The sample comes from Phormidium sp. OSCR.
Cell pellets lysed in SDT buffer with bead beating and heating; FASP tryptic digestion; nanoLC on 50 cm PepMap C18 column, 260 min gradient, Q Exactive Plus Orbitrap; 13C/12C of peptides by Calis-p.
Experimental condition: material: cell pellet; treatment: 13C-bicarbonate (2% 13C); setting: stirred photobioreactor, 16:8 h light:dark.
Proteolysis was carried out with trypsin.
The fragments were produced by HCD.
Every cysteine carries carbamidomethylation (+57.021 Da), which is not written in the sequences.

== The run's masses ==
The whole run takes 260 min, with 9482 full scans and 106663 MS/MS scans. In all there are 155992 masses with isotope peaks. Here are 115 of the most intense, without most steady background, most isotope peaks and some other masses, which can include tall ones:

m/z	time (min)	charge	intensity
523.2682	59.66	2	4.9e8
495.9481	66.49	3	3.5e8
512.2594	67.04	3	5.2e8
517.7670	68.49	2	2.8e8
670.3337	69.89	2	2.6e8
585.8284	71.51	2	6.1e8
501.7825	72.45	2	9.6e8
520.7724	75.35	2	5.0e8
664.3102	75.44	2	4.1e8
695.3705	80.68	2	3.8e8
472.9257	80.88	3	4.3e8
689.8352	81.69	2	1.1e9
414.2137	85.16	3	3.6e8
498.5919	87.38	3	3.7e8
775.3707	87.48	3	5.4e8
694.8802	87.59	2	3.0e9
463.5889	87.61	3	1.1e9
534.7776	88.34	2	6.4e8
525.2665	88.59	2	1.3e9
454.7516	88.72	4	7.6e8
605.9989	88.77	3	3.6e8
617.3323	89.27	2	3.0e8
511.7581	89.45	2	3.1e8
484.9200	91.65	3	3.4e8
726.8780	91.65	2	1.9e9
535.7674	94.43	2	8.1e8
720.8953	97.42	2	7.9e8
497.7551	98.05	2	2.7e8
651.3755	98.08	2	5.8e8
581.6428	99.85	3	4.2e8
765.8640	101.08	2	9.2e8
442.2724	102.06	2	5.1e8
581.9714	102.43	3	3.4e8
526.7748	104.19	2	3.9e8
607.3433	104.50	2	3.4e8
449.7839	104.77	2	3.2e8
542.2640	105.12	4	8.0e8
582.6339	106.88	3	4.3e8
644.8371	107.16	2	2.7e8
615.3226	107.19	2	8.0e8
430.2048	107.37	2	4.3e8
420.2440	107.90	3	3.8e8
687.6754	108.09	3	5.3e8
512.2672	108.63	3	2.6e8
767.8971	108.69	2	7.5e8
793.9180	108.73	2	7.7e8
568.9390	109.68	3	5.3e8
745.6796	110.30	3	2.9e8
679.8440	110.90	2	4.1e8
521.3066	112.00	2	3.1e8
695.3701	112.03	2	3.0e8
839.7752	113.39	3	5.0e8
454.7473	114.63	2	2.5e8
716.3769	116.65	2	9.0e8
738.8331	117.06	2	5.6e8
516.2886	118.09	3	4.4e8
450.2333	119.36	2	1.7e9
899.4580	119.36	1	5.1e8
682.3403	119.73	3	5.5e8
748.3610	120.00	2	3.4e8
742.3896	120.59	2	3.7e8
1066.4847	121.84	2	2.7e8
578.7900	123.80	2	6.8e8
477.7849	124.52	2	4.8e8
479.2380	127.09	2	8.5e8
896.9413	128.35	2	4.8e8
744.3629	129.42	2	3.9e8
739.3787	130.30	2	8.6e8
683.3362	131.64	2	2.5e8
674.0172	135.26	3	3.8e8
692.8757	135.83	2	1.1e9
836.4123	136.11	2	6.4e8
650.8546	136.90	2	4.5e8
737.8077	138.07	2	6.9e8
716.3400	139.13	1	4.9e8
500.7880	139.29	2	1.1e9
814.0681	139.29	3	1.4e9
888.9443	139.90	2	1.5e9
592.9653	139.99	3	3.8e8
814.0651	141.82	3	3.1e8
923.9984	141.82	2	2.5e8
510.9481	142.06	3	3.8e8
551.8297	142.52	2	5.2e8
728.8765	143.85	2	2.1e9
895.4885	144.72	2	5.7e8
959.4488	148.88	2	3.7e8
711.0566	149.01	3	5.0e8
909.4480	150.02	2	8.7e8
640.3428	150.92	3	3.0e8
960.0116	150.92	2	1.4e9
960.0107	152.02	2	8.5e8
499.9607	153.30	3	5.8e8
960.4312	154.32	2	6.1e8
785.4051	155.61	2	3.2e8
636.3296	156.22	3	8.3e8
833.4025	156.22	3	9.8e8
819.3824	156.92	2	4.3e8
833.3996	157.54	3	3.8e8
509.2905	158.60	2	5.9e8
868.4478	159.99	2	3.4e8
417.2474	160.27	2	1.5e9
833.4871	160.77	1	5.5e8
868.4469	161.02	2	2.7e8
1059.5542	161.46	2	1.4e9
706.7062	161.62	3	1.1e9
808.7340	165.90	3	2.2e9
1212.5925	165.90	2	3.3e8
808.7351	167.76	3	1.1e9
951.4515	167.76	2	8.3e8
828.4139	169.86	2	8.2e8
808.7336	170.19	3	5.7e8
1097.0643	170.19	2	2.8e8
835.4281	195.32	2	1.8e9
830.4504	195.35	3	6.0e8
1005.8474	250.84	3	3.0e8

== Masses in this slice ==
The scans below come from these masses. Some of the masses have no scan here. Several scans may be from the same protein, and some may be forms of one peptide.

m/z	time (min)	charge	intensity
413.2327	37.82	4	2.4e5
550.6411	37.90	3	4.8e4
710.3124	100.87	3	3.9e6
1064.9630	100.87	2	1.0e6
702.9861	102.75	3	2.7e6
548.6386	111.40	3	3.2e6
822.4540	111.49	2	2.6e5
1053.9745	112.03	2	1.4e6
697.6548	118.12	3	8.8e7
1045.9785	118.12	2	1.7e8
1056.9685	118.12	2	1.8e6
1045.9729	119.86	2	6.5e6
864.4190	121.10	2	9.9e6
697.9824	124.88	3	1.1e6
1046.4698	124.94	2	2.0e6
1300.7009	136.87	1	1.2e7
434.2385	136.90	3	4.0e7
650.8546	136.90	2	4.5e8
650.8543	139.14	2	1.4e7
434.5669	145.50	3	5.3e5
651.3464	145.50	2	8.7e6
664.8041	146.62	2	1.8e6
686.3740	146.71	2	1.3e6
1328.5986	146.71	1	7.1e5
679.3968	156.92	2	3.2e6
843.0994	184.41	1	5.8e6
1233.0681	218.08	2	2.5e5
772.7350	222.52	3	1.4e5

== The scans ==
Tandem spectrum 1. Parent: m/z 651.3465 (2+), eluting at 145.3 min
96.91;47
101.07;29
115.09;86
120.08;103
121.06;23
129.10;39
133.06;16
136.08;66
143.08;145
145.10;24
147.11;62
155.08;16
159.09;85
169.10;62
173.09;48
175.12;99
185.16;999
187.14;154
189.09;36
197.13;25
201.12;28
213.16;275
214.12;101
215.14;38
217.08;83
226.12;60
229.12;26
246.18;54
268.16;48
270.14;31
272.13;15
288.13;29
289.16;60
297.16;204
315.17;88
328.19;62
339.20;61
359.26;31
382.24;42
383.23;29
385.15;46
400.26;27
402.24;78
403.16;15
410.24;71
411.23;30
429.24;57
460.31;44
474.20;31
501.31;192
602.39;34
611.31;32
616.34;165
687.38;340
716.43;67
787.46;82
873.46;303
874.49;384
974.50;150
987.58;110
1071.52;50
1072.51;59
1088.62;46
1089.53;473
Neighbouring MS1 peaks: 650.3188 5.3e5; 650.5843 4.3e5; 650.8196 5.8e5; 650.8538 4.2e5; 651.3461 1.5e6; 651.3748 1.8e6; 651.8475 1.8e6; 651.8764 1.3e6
Candidate: VIN[Deamidated]TWADVINR
ID confidence: 99%
Alternative assignments: nothing close
From: Photosystem II protein D1 (psbA, K9VF48, Phormidium nigroviride)
Fragment ions: W immonium 159.09; y1 175.12; a2 185.16; internal N[Deamidated]T-28 189.09; internal IN[Deamidated]-28 201.12; b2 213.16; internal N[Deamidated]T 217.08; internal IN[Deamidated] 229.12; y2-17 272.13; internal TW 288.13; y2 289.16; b3 328.19; internal N[Deamidated]TW-18 385.15; y3 402.24; internal N[Deamidated]TW 403.16; b4-18 411.23; b4 429.24; internal N[Deamidated]TWA 474.20; y4 501.31; y5 616.34; y6 687.38; y7 873.46; y8 974.50; y9-18 1071.52; y9-17 1072.51; y9 1089.53

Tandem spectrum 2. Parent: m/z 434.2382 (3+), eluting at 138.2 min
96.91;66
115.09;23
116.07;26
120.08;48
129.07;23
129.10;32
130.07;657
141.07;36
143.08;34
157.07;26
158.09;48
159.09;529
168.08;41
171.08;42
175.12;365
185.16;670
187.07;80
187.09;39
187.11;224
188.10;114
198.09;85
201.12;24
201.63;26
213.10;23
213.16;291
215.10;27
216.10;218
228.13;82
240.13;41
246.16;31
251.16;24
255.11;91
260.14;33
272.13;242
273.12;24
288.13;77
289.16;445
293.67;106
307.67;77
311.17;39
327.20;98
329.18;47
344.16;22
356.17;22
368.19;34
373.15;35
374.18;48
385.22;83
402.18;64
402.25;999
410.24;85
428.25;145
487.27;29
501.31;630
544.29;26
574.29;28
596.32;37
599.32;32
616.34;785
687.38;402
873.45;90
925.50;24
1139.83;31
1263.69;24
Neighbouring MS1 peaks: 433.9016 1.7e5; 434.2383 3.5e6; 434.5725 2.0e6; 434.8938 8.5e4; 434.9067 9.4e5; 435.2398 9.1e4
Against scan 1, the neutral mass is about 0.99 Da lighter. Shared peaks include scan 1's b2, y1, y2, y3, y4, y5, y6 and y7. Moved by the same mass: that scan's b3 to 327.20, b4 to 428.25.
Candidate: VINTWADVINR
ID confidence: 99%
Alternative assignments: nothing close
From: Photosystem II protein D1 (psbA, K9VF48, Phormidium nigroviride)
Fragment ions: y1-17 158.09; W immonium 159.09; y1 175.12; a2 185.16; internal AD 187.07; internal DV-28 187.11; internal NT-28 188.10; internal NT-18 198.09; y3(2+) 201.63; b2 213.16; internal DV 215.10; internal NT 216.10; internal IN 228.13; y4(2+) 251.16; internal TW-28 260.14; y2-17 272.13; internal TW 288.13; y2 289.16; internal INT-18 311.17; b3 327.20; internal INT 329.18; internal WAD 373.15; y3-17 385.22; y3 402.25; b4-18 410.24; b4 428.25; y4 501.31; b5-18 596.32; y5-17 599.32; y5 616.34; y6 687.38; y7 873.45

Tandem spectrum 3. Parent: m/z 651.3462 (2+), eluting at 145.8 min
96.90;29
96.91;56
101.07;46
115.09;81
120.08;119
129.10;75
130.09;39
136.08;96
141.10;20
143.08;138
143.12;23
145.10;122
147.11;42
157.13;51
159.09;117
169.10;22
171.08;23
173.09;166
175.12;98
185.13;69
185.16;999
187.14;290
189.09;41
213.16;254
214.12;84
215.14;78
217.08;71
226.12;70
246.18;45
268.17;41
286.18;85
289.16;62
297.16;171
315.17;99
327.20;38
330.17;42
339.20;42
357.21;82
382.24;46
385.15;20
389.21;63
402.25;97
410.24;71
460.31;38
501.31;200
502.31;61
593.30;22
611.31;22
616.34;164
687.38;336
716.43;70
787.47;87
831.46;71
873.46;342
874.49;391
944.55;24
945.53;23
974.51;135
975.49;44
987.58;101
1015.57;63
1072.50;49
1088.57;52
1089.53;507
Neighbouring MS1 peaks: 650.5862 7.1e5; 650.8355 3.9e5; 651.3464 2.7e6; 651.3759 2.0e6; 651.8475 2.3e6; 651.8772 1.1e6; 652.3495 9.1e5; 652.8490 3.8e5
Same precursor as scan 1. Recurring here: that scan's y2, y3, y4, y5, y6, y7, y8 and y9.
Candidate: VIN[Deamidated]TWADVINR
ID confidence: 90%
Alternative assignments: nothing close
From: Photosystem II protein D1 (psbA, K9VF48, Phormidium nigroviride)
Fragment ions: W immonium 159.09; y1 175.12; a2 185.16; internal N[Deamidated]T-28 189.09; b2 213.16; internal N[Deamidated]T 217.08; y2 289.16; internal VIN 327.20; internal IN[Deamidated]T 330.17; y3 402.25; y4 501.31; y10-17(2+) 593.30; y5 616.34; y6 687.38; y7 873.46; y8 974.51; y9-17 1072.50; y9 1089.53

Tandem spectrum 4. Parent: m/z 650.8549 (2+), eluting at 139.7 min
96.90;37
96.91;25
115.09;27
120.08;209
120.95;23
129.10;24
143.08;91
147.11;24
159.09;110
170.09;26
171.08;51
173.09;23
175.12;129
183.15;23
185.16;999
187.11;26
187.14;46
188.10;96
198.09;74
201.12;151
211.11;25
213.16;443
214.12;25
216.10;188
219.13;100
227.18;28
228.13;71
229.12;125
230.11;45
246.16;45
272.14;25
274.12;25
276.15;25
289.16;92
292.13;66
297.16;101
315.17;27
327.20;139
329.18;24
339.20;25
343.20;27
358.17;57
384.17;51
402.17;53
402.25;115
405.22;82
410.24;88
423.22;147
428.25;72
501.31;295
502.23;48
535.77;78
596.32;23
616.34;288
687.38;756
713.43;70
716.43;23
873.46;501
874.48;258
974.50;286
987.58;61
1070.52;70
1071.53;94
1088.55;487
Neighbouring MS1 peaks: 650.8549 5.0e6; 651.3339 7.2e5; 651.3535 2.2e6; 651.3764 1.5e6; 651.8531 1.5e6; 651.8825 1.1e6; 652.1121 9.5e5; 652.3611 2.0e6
The same neutral mass as scan 2, at another charge. Shared peaks include that scan's b4, y1, y2, y3, y4, y5, y6 and y7.
Candidate: VINTWADVINR
ID confidence: 99%
Alternative assignments: nothing close
From: Photosystem II protein D1 (psbA, K9VF48, Phormidium nigroviride)
Fragment ions: W immonium 159.09; y1 175.12; a2 185.16; internal NT-28 188.10; internal NT-18 198.09; b2 213.16; internal NT 216.10; internal IN 228.13; y2-17 272.14; y2 289.16; b3 327.20; internal INT 329.18; internal NTW-18 384.17; internal NTW 402.17; y3 402.25; b4-18 410.24; b4 428.25; y4 501.31; y9-18(2+) 535.77; b5-18 596.32; y5 616.34; y6 687.38; y7 873.46; y8 974.50; y9-17 1071.53; y9 1088.55
Looks chimeric with: AAATISANAATIVK (2+, m/z 651.38): b2 143.08; y1 147.11; b3 214.12; b4 315.17; y7 716.43; y10 987.58

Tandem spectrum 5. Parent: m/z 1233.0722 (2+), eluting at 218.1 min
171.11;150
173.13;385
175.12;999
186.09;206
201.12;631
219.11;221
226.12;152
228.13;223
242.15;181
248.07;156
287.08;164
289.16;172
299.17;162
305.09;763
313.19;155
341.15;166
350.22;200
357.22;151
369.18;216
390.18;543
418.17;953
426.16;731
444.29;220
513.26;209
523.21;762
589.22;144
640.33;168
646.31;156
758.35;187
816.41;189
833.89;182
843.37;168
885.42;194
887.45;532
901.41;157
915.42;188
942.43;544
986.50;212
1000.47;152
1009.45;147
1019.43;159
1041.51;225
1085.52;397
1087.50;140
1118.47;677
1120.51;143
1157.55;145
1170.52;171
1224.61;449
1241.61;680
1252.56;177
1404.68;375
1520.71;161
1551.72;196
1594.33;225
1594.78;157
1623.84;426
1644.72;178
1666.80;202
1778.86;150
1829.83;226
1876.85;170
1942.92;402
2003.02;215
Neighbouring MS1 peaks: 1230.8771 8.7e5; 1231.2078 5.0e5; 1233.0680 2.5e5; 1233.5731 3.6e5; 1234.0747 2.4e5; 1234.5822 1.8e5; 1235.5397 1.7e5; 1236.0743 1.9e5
Candidate: SLVGPDAGKEMGVYFDYICSGLS
ID confidence: 90%
Alternative assignments: nothing close
Fragment ions: a2 173.13; b2 201.12; internal CSG-18 287.08; internal CSG 305.09; internal GPDA 341.15; b4 357.22; internal VGPD 369.18; internal ICSG 418.17; internal YFD 426.16; y5 523.21; internal YFDY 589.22; b7 640.33; b16(2+) 833.89; b17(2+) 915.42; b11 1085.52; b13-17 1224.61; b13 1241.61; b14 1404.68; b15 1551.72; b16 1666.80; b17 1829.83; b18 1942.92

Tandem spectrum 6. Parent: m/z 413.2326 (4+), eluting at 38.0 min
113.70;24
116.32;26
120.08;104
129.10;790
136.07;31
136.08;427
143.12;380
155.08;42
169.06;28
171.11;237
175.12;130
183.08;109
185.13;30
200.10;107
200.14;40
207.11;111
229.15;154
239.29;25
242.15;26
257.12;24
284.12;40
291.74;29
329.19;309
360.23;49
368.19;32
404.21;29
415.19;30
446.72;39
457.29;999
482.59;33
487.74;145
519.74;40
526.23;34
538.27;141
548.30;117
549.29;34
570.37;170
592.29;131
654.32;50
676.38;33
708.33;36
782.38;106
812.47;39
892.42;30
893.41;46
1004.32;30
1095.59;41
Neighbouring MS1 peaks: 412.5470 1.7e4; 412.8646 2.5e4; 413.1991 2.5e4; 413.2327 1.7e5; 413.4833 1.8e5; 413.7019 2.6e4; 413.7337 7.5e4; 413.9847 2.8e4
Candidate: VAQGAKPGEGGQLPGRK
ID confidence: 90%
Alternative assignments: nothing close
Fragment ions: y1-18 129.10; a2 143.12; b2 171.11; y4(2+) 229.15; internal AQG 257.12; internal PGE 284.12; y3 360.23; y4 457.29; internal PGEGGQ 526.23; y11(2+) 548.30; y5 570.37; y14(2+) 676.38; y8 812.47; y11 1095.59

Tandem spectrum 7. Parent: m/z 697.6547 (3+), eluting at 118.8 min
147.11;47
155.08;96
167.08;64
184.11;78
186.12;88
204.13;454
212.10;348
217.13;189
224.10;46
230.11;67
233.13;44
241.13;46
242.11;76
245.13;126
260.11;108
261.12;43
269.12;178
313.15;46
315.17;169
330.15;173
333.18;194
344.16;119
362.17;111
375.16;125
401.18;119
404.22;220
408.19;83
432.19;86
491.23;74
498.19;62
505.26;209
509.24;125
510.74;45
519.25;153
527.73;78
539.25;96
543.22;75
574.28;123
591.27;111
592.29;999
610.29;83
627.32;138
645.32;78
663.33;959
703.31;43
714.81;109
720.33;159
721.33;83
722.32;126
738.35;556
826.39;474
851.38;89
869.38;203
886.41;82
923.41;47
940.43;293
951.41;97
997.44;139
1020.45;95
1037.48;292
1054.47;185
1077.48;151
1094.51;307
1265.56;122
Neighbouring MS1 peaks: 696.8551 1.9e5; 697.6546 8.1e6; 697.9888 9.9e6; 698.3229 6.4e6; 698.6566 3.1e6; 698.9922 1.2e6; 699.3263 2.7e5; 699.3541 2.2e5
Candidate: FPYTTQMQGPNYASTAEGK
ID confidence: 95%
Alternative assignments: PFYTTQMQGPNYASTAEGK [5%]
Two adjacent residues could be the other way round.
Fragment ions (best match): y1 147.11; internal GP 155.08; internal PN-28 184.11; y2-18 186.12; y2 204.13; internal PN 212.10; a2 217.13; internal TQ 230.11; internal PY-28 233.13; b2 245.13; internal QM 260.11; internal PY 261.12; internal GPN 269.12; y3-18 315.17; y3 333.18; internal PYT-18 344.16; internal PYT 362.17; internal PNY 375.16; y4 404.22; b3 408.19; internal GPNY 432.19; b4-18 491.23; y5 505.26; b4 509.24; y10-17(2+) 510.74; y10(2+) 519.25; y11-17(2+) 539.25; y6-18 574.28; internal PYTTQ 591.27; y6 592.29; b5 610.29; y7-18 645.32; y7 663.33; b6-18 720.33; internal PYTTQM 722.32; b6 738.35; y8 826.39; b7-18 851.38; b7 869.38; y9-17 923.41; y9 940.43; b8 997.44; y10-17 1020.45; y10 1037.48; b9 1054.47; y11-17 1077.48; y11 1094.51; b11 1265.56

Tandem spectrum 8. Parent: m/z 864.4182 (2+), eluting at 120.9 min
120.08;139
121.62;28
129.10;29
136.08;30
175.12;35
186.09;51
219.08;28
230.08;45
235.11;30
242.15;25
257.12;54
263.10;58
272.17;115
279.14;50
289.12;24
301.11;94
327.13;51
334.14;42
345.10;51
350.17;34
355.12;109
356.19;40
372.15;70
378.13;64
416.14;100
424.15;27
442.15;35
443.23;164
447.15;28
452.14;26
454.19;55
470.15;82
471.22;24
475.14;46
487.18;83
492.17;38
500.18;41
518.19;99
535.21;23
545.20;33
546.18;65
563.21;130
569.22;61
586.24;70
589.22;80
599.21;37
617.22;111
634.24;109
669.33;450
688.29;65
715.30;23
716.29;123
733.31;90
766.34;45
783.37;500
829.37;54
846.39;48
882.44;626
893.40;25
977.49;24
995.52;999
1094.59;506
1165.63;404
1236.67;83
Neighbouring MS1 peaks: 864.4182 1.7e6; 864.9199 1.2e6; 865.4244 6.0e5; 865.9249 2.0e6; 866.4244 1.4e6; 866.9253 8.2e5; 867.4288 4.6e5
Candidate: FDDNAAVIVNPEGNPR
ID confidence: 99%
Alternative assignments: nothing close
Fragment ions: F immonium 120.08; y1 175.12; internal NA 186.09; internal DN 230.08; a2 235.11; internal AAV 242.15; internal NAA 257.12; b2 263.10; y2 272.17; internal DNA 301.11; internal DDN 345.10; internal NAAV 356.19; internal DNAA 372.15; b3 378.13; internal DDNA 416.14; y4 443.23; b4-17 475.14; b4 492.17; b5-18 545.20; b5-17 546.18; b5 563.21; b6-17 617.22; b6 634.24; y6 669.33; b7-18 715.30; b7-17 716.29; b7 733.31; y7-17 766.34; y7 783.37; b8-17 829.37; b8 846.39; y8 882.44; y9 995.52; y10 1094.59; y11 1165.63; y12 1236.67

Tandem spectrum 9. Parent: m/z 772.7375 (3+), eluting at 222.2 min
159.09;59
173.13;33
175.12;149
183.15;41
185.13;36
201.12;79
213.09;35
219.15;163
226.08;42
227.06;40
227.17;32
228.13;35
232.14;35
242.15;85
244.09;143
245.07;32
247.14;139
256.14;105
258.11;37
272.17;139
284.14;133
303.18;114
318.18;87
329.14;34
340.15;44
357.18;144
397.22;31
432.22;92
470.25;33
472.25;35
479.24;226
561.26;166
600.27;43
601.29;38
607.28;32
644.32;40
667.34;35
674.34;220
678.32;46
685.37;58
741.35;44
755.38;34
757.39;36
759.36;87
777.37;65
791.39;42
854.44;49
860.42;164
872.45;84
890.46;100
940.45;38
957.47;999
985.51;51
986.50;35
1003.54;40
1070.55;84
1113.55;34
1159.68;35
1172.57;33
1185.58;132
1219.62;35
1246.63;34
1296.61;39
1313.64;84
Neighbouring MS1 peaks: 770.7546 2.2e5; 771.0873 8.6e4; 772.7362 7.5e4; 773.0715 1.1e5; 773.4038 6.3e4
Candidate: VFAATESALLQDLPWLEEQR
ID confidence: 99%
Alternative assignments: nothing close
Fragment ions: W immonium 159.09; y1 175.12; internal AL 185.13; a2 219.15; internal LL 227.17; internal LQ 242.15; internal QD 244.09; b2 247.14; internal PW-28 256.14; internal EQ 258.11; internal PW 284.14; y2 303.18; b3 318.18; internal LQD 357.18; internal LPW 397.22; y3 432.22; b5-18 472.25; y7(2+) 479.24; y4 561.26; b6-18 601.29; y5 674.34; b8-18 759.36; b8 777.37; y6 860.42; b9-18 872.45; b9 890.46; y7-17 940.45; y7 957.47; b10 1003.54; y8 1070.55; y9 1185.58; b12 1246.63; y10-17 1296.61; y10 1313.64

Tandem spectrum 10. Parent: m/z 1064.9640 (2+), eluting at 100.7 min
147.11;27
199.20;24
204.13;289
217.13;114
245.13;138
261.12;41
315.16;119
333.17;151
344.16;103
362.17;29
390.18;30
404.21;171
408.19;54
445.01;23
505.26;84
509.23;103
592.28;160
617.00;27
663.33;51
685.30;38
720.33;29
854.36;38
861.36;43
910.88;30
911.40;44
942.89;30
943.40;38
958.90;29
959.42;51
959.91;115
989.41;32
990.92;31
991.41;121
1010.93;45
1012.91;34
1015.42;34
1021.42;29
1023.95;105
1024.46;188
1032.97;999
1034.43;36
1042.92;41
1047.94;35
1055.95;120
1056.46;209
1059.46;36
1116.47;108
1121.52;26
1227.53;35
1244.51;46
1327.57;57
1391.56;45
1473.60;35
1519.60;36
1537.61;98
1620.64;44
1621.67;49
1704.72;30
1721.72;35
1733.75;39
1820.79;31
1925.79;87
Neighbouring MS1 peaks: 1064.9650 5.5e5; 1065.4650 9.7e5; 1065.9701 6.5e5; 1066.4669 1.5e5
Candidate: none found

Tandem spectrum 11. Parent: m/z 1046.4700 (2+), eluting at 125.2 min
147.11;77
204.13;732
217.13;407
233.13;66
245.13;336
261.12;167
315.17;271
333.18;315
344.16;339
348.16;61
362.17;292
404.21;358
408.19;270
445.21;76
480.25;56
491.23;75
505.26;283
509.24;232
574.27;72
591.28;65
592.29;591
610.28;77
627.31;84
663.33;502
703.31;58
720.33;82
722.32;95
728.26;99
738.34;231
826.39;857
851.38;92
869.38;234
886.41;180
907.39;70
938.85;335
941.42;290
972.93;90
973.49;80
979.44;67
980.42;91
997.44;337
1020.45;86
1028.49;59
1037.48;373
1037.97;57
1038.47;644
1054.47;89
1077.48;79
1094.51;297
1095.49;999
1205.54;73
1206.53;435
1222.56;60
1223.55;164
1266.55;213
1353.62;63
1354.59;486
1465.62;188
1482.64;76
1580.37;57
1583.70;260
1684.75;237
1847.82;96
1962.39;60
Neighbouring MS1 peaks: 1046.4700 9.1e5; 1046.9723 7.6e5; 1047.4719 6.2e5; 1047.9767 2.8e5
Relative to scan 7, the neutral mass is about 0.98 Da heavier. Recurring here: scan 7's y1, y2, y3, y4, y5, y6, y7 and y8. Moved by the same mass: scan 7's b11 to 1266.55, y9 to 941.42, y10 to 1038.47, y11 to 1095.49.
Candidate: FPYTTQMQGPN[Deamidated]YASTAEGK
ID confidence: 99%
Alternative assignments: nothing close
Fragment ions: y1 147.11; y2 204.13; a2 217.13; internal PY-28 233.13; b2 245.13; internal PY 261.12; y3-18 315.17; y3 333.18; internal PYT-18 344.16; internal PYT 362.17; y4 404.21; b3 408.19; b4-18 491.23; y5 505.26; b4 509.24; internal PYTTQ 591.28; y6 592.29; b5 610.28; y7 663.33; b6-18 720.33; internal PYTTQM 722.32; b6 738.34; y8 826.39; b7-18 851.38; b7 869.38; y9 941.42; y18(2+) 972.93; b8-18 979.44; b8-17 980.42; b8 997.44; y10-18 1020.45; parent-17(2+) 1037.97; y10 1038.47; b9 1054.47; y11-18 1077.48; y11 1095.49; y12-18 1205.54; y12-17 1206.53; y12 1223.55; b11 1266.55; y13 1354.59; y14-17 1465.62; y14 1482.64; y15 1583.70; y16 1684.75; y17 1847.82

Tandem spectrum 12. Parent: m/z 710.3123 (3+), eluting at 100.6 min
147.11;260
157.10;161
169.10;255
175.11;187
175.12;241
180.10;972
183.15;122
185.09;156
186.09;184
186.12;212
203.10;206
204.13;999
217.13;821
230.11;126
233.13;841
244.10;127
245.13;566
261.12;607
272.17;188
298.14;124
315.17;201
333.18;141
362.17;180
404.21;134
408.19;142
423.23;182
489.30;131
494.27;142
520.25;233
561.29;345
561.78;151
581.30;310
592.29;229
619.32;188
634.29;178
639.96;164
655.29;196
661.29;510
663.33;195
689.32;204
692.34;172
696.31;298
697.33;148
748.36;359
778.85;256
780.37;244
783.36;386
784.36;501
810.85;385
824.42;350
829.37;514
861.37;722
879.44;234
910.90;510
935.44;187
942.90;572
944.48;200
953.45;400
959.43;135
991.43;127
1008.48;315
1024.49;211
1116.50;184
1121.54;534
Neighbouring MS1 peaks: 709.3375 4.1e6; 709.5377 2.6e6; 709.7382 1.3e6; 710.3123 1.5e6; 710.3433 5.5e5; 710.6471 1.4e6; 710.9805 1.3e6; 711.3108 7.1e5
Candidate: unidentified

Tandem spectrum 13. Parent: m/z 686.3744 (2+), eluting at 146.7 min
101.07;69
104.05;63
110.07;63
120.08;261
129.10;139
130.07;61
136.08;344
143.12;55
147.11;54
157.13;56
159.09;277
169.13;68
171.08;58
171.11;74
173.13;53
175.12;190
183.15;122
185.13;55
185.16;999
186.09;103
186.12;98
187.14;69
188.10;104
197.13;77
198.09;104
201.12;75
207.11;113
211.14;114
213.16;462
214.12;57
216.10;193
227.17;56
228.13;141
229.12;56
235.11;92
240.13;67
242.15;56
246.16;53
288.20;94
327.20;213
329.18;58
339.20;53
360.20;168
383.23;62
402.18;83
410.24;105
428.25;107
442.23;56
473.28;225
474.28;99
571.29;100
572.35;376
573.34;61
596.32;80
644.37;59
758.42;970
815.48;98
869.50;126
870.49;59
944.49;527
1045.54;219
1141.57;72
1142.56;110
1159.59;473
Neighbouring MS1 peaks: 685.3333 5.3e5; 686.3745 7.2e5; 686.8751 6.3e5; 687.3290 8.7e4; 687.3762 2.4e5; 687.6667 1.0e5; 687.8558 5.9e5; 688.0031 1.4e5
Relative to scan 4, this peptide measures about 71.04 Da heavier. The peaks in common include that scan's b2, b3 and b4. Moved by the same mass: scan 4's y1 to 246.16 (y2 here), y2 to 360.20 (y3 here), y3 to 473.28 (y4 here), y4 to 572.35 (y5 here), y6 to 758.42 (y7 here).
Candidate: VINTWADVINRA
ID confidence: 99%
Alternative assignments: nothing close
From: Photosystem II protein D1 (psbA, K9VF48, Phormidium nigroviride)
Fragment ions: W immonium 159.09; a2 185.16; internal NT-28 188.10; internal NT-18 198.09; b2 213.16; internal NT 216.10; internal IN 228.13; y2 246.16; b3 327.20; internal INT 329.18; y3 360.20; internal NTW 402.18; b4-18 410.24; b4 428.25; internal DVIN 442.23; y4 473.28; y10-18(2+) 571.29; y5 572.35; b5-18 596.32; y7 758.42; y8 944.49; y9 1045.54; y10-18 1141.57; y10-17 1142.56; y10 1159.59

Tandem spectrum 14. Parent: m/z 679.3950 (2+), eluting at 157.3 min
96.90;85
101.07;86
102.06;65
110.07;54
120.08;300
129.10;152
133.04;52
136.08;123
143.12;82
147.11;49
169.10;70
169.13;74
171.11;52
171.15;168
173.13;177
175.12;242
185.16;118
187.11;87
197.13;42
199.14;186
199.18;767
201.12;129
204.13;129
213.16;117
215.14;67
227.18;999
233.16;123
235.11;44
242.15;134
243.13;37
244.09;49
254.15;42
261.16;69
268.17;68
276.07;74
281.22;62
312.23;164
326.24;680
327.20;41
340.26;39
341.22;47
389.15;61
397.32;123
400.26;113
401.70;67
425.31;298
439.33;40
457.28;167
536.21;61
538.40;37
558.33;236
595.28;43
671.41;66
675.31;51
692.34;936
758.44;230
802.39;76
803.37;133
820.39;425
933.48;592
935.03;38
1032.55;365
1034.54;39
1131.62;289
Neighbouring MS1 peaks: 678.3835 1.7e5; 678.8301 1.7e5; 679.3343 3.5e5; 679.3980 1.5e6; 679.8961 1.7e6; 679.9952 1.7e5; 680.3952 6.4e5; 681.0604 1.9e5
Candidate: LIVVIQPSFGER
ID confidence: 99%
Alternative assignments: nothing close
Fragment ions: Q immonium 101.07; E immonium 102.06; F immonium 120.08; internal VV-28 171.15; y1 175.12; internal IV-28 185.16; internal VV 199.14; a2 199.18; internal IV 213.16; b2 227.18; internal SF 235.11; internal IQ 242.15; internal IVV 312.23; b3 326.24; internal VIQ 341.22; a4 397.32; y7-18(2+) 401.70; b4 425.31; b5 538.40; y5 595.28; y6-17 675.31; y6 692.34; y7-18 802.39; y7-17 803.37; y7 820.39; y8 933.48; y9 1032.55; y10 1131.62

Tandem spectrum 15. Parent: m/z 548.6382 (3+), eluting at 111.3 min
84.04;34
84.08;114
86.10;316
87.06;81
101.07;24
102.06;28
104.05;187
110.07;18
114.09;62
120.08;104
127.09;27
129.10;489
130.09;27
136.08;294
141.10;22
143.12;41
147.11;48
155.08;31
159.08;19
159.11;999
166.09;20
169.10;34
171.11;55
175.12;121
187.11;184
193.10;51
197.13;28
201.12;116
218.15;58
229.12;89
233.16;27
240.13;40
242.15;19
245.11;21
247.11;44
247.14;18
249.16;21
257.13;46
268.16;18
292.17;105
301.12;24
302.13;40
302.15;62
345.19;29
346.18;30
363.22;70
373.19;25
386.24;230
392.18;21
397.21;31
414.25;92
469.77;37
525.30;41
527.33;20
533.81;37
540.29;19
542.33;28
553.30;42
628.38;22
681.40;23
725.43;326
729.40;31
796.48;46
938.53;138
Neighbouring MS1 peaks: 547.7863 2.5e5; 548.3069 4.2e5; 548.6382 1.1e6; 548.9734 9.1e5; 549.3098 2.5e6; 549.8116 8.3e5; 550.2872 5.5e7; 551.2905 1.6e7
Candidate: SVDLYKPGLEGVPAAK
ID confidence: 99%
Alternative assignments: nothing close
Fragment ions: E-18 immonium 84.04; K-17 immonium 84.08; L/I immonium 86.10; E immonium 102.06; internal PG-28 127.09; y1-18 129.10; y1-17 130.09; Y immonium 136.08; y1 147.11; internal PG 155.08; a2 159.11; b2-18 169.10; b2 187.11; internal VP 197.13; y2-17 201.12; y2 218.15; internal DL 229.12; internal PAA 240.13; internal PGL 268.16; internal YK 292.17; y4 386.24; internal DLY 392.18; b4-18 397.21; y10(2+) 469.77; y6-17 525.30; y11(2+) 533.81; y6 542.33; internal PGLEGV 553.30; y14(2+) 729.40; y10 938.53
Looks chimeric with: LGMAPTIPAAR (2+, m/z 549.31): b2 171.11; y1 175.12; b3 302.15; b4 373.19; y4 414.25; y5 527.33; y6 628.38; y7 725.43

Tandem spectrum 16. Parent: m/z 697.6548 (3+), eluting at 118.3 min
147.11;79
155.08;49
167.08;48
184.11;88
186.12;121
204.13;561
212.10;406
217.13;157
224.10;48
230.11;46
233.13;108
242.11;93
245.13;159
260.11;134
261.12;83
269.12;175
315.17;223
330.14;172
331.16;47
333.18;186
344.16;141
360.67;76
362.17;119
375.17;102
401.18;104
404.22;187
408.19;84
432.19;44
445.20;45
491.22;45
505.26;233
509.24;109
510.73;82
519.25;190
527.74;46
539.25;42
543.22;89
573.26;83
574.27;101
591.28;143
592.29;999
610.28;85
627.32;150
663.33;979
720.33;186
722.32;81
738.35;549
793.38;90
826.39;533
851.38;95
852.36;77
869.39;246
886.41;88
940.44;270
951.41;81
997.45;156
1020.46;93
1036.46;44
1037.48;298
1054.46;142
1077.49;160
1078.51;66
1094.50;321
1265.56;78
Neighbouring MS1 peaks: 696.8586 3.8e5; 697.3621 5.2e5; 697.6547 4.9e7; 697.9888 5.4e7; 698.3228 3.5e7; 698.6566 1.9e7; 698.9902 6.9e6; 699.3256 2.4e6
Same precursor as scan 7. Recurring here: that scan's y5, y6, y7, y8, y9, y10, y10(2+) and y11.
Candidate: FPYTTQMQGPNYASTAEGK
ID confidence: 98%
Alternative assignments: nothing close
Fragment ions: y1 147.11; internal GP 155.08; internal PN-28 184.11; y2-18 186.12; y2 204.13; internal PN 212.10; a2 217.13; internal TQ 230.11; internal PY-28 233.13; b2 245.13; internal QM 260.11; internal PY 261.12; internal GPN 269.12; y3-18 315.17; internal TTQ 331.16; y3 333.18; internal PYT-18 344.16; internal PYT 362.17; internal PNY 375.17; y4 404.22; b3 408.19; internal GPNY 432.19; b4-18 491.22; y5 505.26; b4 509.24; y10-17(2+) 510.73; y10(2+) 519.25; y11-17(2+) 539.25; internal PYTTQ 591.28; y6 592.29; b5 610.28; y7 663.33; b6-18 720.33; internal PYTTQM 722.32; b6 738.35; y8 826.39; b7-18 851.38; b7-17 852.36; b7 869.39; y9 940.44; b8 997.45; y10-17 1020.46; b9-18 1036.46; y10 1037.48; b9 1054.46; y11-17 1077.49; y11 1094.50; b11 1265.56

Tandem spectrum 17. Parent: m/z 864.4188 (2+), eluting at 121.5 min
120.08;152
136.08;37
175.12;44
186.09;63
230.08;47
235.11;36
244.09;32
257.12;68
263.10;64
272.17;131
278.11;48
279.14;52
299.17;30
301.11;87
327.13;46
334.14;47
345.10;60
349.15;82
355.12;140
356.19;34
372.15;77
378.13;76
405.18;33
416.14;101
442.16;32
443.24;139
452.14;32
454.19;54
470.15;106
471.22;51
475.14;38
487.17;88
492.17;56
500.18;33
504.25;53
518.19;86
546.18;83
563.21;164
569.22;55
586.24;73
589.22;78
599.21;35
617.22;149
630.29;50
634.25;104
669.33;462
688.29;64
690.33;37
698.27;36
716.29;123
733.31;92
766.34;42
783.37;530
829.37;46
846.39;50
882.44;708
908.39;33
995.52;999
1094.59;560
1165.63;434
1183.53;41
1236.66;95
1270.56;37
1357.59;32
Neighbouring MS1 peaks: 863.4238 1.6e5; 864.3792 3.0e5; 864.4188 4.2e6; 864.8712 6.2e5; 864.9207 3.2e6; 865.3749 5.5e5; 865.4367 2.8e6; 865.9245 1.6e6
Same precursor as scan 8. The peaks in common include scan 8's y4, y6, y7, y8, y9, y10, y11 and y12.
Candidate: FDDNAAVIVNPEGNPR
ID confidence: 99%
Alternative assignments: nothing close
Fragment ions: F immonium 120.08; y1 175.12; internal NA 186.09; internal DN 230.08; a2 235.11; internal NAA 257.12; b2 263.10; y2 272.17; internal DNA 301.11; internal DDN 345.10; internal NAAV 356.19; internal DNAA 372.15; b3 378.13; internal DDNA 416.14; y4 443.24; b4-17 475.14; b4 492.17; b5-17 546.18; b5 563.21; b6-17 617.22; b6 634.25; y6 669.33; b7-17 716.29; b7 733.31; y7-17 766.34; y7 783.37; b8-17 829.37; b8 846.39; y8 882.44; y9 995.52; y10 1094.59; y11 1165.63; y12 1236.66

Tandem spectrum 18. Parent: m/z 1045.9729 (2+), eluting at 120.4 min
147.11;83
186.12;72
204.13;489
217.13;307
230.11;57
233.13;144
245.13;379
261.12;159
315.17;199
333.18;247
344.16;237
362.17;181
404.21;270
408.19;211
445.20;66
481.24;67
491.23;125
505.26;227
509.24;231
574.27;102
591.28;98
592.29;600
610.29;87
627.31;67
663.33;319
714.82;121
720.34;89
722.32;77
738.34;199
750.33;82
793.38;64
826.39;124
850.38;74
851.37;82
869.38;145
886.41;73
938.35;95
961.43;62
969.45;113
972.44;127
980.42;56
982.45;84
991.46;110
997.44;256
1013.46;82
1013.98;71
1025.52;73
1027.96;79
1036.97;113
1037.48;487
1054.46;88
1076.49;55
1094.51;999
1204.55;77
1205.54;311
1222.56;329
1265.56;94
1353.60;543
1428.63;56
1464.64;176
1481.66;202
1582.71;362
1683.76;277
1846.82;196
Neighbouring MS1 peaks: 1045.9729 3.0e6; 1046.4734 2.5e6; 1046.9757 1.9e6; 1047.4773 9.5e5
Same neutral mass as scan 7, in a different charge state, but 2 min later. Shared peaks include scan 7's y3, y4, y5, y6, y7, y8, y10 and y11.
Candidate: FPYTTQMQGPNYASTAEGK
ID confidence: 90%
Alternative assignments: nothing close
Fragment ions: y1 147.11; y2-18 186.12; y2 204.13; a2 217.13; internal TQ 230.11; internal PY-28 233.13; b2 245.13; internal PY 261.12; y3-18 315.17; y3 333.18; internal PYT-18 344.16; internal PYT 362.17; y4 404.21; b3 408.19; a4 481.24; b4-18 491.23; y5 505.26; b4 509.24; internal PYTTQ 591.28; y6 592.29; b5 610.29; y7 663.33; b6-18 720.34; internal PYTTQM 722.32; b6 738.34; y8 826.39; b7-18 851.37; b7 869.38; a8 969.45; y18(2+) 972.44; b8-17 980.42; b8 997.44; parent-18(2+) 1036.97; y10 1037.48; b9 1054.46; y11-18 1076.49; y11 1094.51; y12-18 1204.55; y12-17 1205.54; y12 1222.56; b11 1265.56; y13 1353.60; b12 1428.63; y14-17 1464.64; y14 1481.66; y15 1582.71; y16 1683.76; y17 1846.82

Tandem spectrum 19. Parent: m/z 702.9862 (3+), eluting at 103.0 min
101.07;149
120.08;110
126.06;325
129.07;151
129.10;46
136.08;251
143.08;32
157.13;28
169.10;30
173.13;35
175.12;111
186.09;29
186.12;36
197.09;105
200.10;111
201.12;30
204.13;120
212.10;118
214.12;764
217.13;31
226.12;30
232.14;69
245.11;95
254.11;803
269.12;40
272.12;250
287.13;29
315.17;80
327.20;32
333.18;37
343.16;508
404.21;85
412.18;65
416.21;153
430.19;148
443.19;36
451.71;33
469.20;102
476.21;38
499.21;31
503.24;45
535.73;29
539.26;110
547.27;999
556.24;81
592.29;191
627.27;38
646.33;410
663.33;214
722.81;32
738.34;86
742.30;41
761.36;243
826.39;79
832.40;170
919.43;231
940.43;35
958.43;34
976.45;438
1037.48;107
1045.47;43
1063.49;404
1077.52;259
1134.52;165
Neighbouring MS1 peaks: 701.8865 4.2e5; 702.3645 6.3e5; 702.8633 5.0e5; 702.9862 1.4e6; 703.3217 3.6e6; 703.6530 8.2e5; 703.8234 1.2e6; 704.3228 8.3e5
Against scan 16, the neutral mass is about 15.99 Da heavier. The peaks in common include that scan's y2, y3, y4, y6, y7, y8, y9 and y10.
Candidate: FPYTTQM[Oxidation]QGPNYASTAEGK
ID confidence: 90%
Alternative assignments: nothing close
Fragment ions: Q immonium 101.07; F immonium 120.08; y1-18 129.10; Y immonium 136.08; y2-18 186.12; y2 204.13; a2 217.13; y3-18 315.17; y3 333.18; y4 404.21; y6 592.29; y7 663.33; b6 738.34; y8 826.39; y9 940.43; y10 1037.48

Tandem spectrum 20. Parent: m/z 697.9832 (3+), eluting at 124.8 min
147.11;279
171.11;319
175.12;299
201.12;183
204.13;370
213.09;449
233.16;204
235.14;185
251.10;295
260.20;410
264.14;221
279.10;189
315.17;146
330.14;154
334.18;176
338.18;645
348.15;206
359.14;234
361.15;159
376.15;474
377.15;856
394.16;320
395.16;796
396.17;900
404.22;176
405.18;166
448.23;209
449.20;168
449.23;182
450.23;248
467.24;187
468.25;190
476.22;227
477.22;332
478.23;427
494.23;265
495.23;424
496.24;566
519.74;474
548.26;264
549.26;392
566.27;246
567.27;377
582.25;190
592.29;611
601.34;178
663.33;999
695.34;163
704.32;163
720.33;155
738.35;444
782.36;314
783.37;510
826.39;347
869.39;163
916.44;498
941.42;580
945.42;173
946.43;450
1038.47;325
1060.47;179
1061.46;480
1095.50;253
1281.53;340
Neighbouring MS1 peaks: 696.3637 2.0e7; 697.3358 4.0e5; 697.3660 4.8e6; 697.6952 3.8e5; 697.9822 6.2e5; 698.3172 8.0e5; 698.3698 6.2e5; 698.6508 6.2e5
The same neutral mass as scan 11, in a different charge state and at about the same time. Shared peaks include that scan's y2, y4, y6, y7, y8, y9, y10 and y11.
Candidate: FPYTTQMQGPN[Deamidated]YASTAEGK
ID confidence: 99%
Alternative assignments: nothing close
Fragment ions: y1 147.11; y2 204.13; y3-18 315.17; internal PN[Deamidated]Y 376.15; y4 404.22; y10(2+) 519.74; y6 592.29; y7 663.33; b6-18 720.33; b6 738.35; y8 826.39; b7 869.39; y9 941.42; y10 1038.47; y11 1095.50

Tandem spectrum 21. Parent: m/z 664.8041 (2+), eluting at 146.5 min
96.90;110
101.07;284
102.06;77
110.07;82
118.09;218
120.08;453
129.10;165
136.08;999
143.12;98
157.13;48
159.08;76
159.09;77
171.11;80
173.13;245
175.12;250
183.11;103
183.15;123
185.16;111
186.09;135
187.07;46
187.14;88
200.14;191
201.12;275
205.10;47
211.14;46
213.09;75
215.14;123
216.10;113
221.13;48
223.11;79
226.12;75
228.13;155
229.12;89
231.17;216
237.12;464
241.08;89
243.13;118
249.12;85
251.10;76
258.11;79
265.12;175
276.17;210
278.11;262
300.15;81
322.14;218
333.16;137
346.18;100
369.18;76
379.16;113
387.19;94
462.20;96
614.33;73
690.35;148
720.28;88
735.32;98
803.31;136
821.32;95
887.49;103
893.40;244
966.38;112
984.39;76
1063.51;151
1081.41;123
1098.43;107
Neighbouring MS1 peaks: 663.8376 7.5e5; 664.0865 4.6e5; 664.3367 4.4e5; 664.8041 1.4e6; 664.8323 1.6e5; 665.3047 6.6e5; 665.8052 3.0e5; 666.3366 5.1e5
Candidate: FGQEEETYNIV
ID confidence: 99%
Alternative assignments: nothing close
From: Photosystem II protein D1 (psbA, K9VF48, Phormidium nigroviride)
Fragment ions: Q immonium 101.07; E immonium 102.06; y1 118.09; F immonium 120.08; Y immonium 136.08; b2 205.10; y2 231.17; b3 333.16; internal TYN 379.16; b4 462.20; b6 720.28; b7-18 803.31; b7 821.32; b8-18 966.38; b8 984.39; b9-17 1081.41; b9 1098.43

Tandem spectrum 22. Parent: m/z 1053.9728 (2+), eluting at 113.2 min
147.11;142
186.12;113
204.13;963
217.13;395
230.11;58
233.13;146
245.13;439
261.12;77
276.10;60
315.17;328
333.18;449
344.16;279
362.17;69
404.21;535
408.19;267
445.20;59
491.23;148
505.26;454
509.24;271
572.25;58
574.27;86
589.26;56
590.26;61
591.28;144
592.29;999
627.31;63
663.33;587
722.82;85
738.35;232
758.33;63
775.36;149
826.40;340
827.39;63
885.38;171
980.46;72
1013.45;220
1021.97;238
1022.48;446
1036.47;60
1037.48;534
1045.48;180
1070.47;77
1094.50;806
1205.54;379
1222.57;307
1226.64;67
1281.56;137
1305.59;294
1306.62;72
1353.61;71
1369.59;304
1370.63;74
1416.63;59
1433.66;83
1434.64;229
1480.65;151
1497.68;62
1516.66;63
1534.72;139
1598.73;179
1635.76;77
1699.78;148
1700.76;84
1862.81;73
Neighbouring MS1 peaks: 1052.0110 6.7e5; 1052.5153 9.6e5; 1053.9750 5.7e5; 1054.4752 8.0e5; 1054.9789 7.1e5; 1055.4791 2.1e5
Same neutral mass as scan 19, in a different charge state, but 10 min later. The peaks in common include scan 19's b6, y2, y3, y4, y6, y7, y8 and y10.
Candidate: FPYTTQM[Oxidation]QGPNYASTAEGK
ID confidence: 99%
Alternative assignments: nothing close
Fragment ions: y1 147.11; y2-18 186.12; y2 204.13; a2 217.13; internal TQ 230.11; internal PY-28 233.13; b2 245.13; internal PY 261.12; internal QM[Oxidation] 276.10; y3-18 315.17; y3 333.18; internal PYT-18 344.16; internal PYT 362.17; y4 404.21; b3 408.19; b4-18 491.23; y5 505.26; b4 509.24; internal PYTTQ 591.28; y6 592.29; y7 663.33; b6 738.35; y8 826.40; b7 885.38; y18(2+) 980.46; b8 1013.45; parent-64(2+) 1021.97; parent-64(2+)+i 1022.48; y10 1037.48; parent-17(2+) 1045.48; b9 1070.47; y11 1094.50; y12-17 1205.54; y12 1222.57; b11 1281.56; y13 1369.59; y14-64 1433.66; y14-17 1480.65; y14 1497.68; y15-64 1534.72; y15 1598.73; y16-64 1635.76; y16 1699.78; y17 1862.81

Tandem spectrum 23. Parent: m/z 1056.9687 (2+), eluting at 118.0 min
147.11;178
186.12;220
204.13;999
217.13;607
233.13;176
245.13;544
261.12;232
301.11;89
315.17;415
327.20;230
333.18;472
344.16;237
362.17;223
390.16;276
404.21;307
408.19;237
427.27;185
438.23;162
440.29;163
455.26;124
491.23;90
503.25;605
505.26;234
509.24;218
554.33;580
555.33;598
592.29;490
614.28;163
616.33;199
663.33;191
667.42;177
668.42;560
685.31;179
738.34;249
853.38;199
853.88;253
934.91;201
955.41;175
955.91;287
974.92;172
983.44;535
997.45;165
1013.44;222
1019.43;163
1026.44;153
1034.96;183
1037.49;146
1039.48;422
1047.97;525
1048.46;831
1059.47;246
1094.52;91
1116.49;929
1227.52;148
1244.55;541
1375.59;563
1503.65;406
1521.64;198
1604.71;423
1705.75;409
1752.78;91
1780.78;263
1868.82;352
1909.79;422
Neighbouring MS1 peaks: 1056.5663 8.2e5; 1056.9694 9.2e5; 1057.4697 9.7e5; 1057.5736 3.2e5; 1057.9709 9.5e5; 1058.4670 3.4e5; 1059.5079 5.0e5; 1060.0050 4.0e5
Candidate: unidentified

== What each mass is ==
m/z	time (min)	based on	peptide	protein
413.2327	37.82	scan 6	VAQGAKPGEGGQLPGRK	-
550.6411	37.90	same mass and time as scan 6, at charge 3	VAQGAKPGEGGQLPGRK	-
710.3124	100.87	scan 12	not assigned	-
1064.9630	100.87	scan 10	not assigned	-
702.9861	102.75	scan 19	FPYTTQM[Oxidation]QGPNYASTAEGK	-
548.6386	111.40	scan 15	SVDLYKPGLEGVPAAK	-
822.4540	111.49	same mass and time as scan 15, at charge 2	SVDLYKPGLEGVPAAK	-
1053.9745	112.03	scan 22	FPYTTQM[Oxidation]QGPNYASTAEGK	-
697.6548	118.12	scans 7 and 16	FPYTTQMQGPNYASTAEGK	-
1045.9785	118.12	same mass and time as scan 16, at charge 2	FPYTTQMQGPNYASTAEGK	-
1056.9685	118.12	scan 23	not assigned	-
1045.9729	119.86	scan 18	FPYTTQMQGPNYASTAEGK	-
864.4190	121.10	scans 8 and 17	FDDNAAVIVNPEGNPR	-
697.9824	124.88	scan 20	FPYTTQMQGPN[Deamidated]YASTAEGK	-
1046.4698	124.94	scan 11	FPYTTQMQGPN[Deamidated]YASTAEGK	-
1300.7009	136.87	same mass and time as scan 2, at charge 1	VINTWADVINR	psbA
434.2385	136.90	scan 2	VINTWADVINR	psbA
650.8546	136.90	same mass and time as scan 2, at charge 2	VINTWADVINR	psbA
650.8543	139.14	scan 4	VINTWADVINR	psbA
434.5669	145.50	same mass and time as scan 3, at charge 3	VIN[Deamidated]TWADVINR	psbA
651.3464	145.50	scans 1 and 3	VIN[Deamidated]TWADVINR	psbA
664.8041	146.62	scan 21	FGQEEETYNIV	psbA
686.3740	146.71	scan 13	VINTWADVINRA	psbA
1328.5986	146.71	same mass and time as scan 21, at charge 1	FGQEEETYNIV	psbA
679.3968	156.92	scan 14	LIVVIQPSFGER	-
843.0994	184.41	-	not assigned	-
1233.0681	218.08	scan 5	SLVGPDAGKEMGVYFDYICSGLS	-
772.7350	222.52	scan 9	VFAATESALLQDLPWLEEQR	-

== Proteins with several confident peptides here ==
- Scans 1, 2, 3, 4, 13 and 21: 3 peptides of Photosystem II protein D1 (psbA, K9VF48, Phormidium nigroviride). These scans cover residues 239-249 and 313-324 of its 360 residues.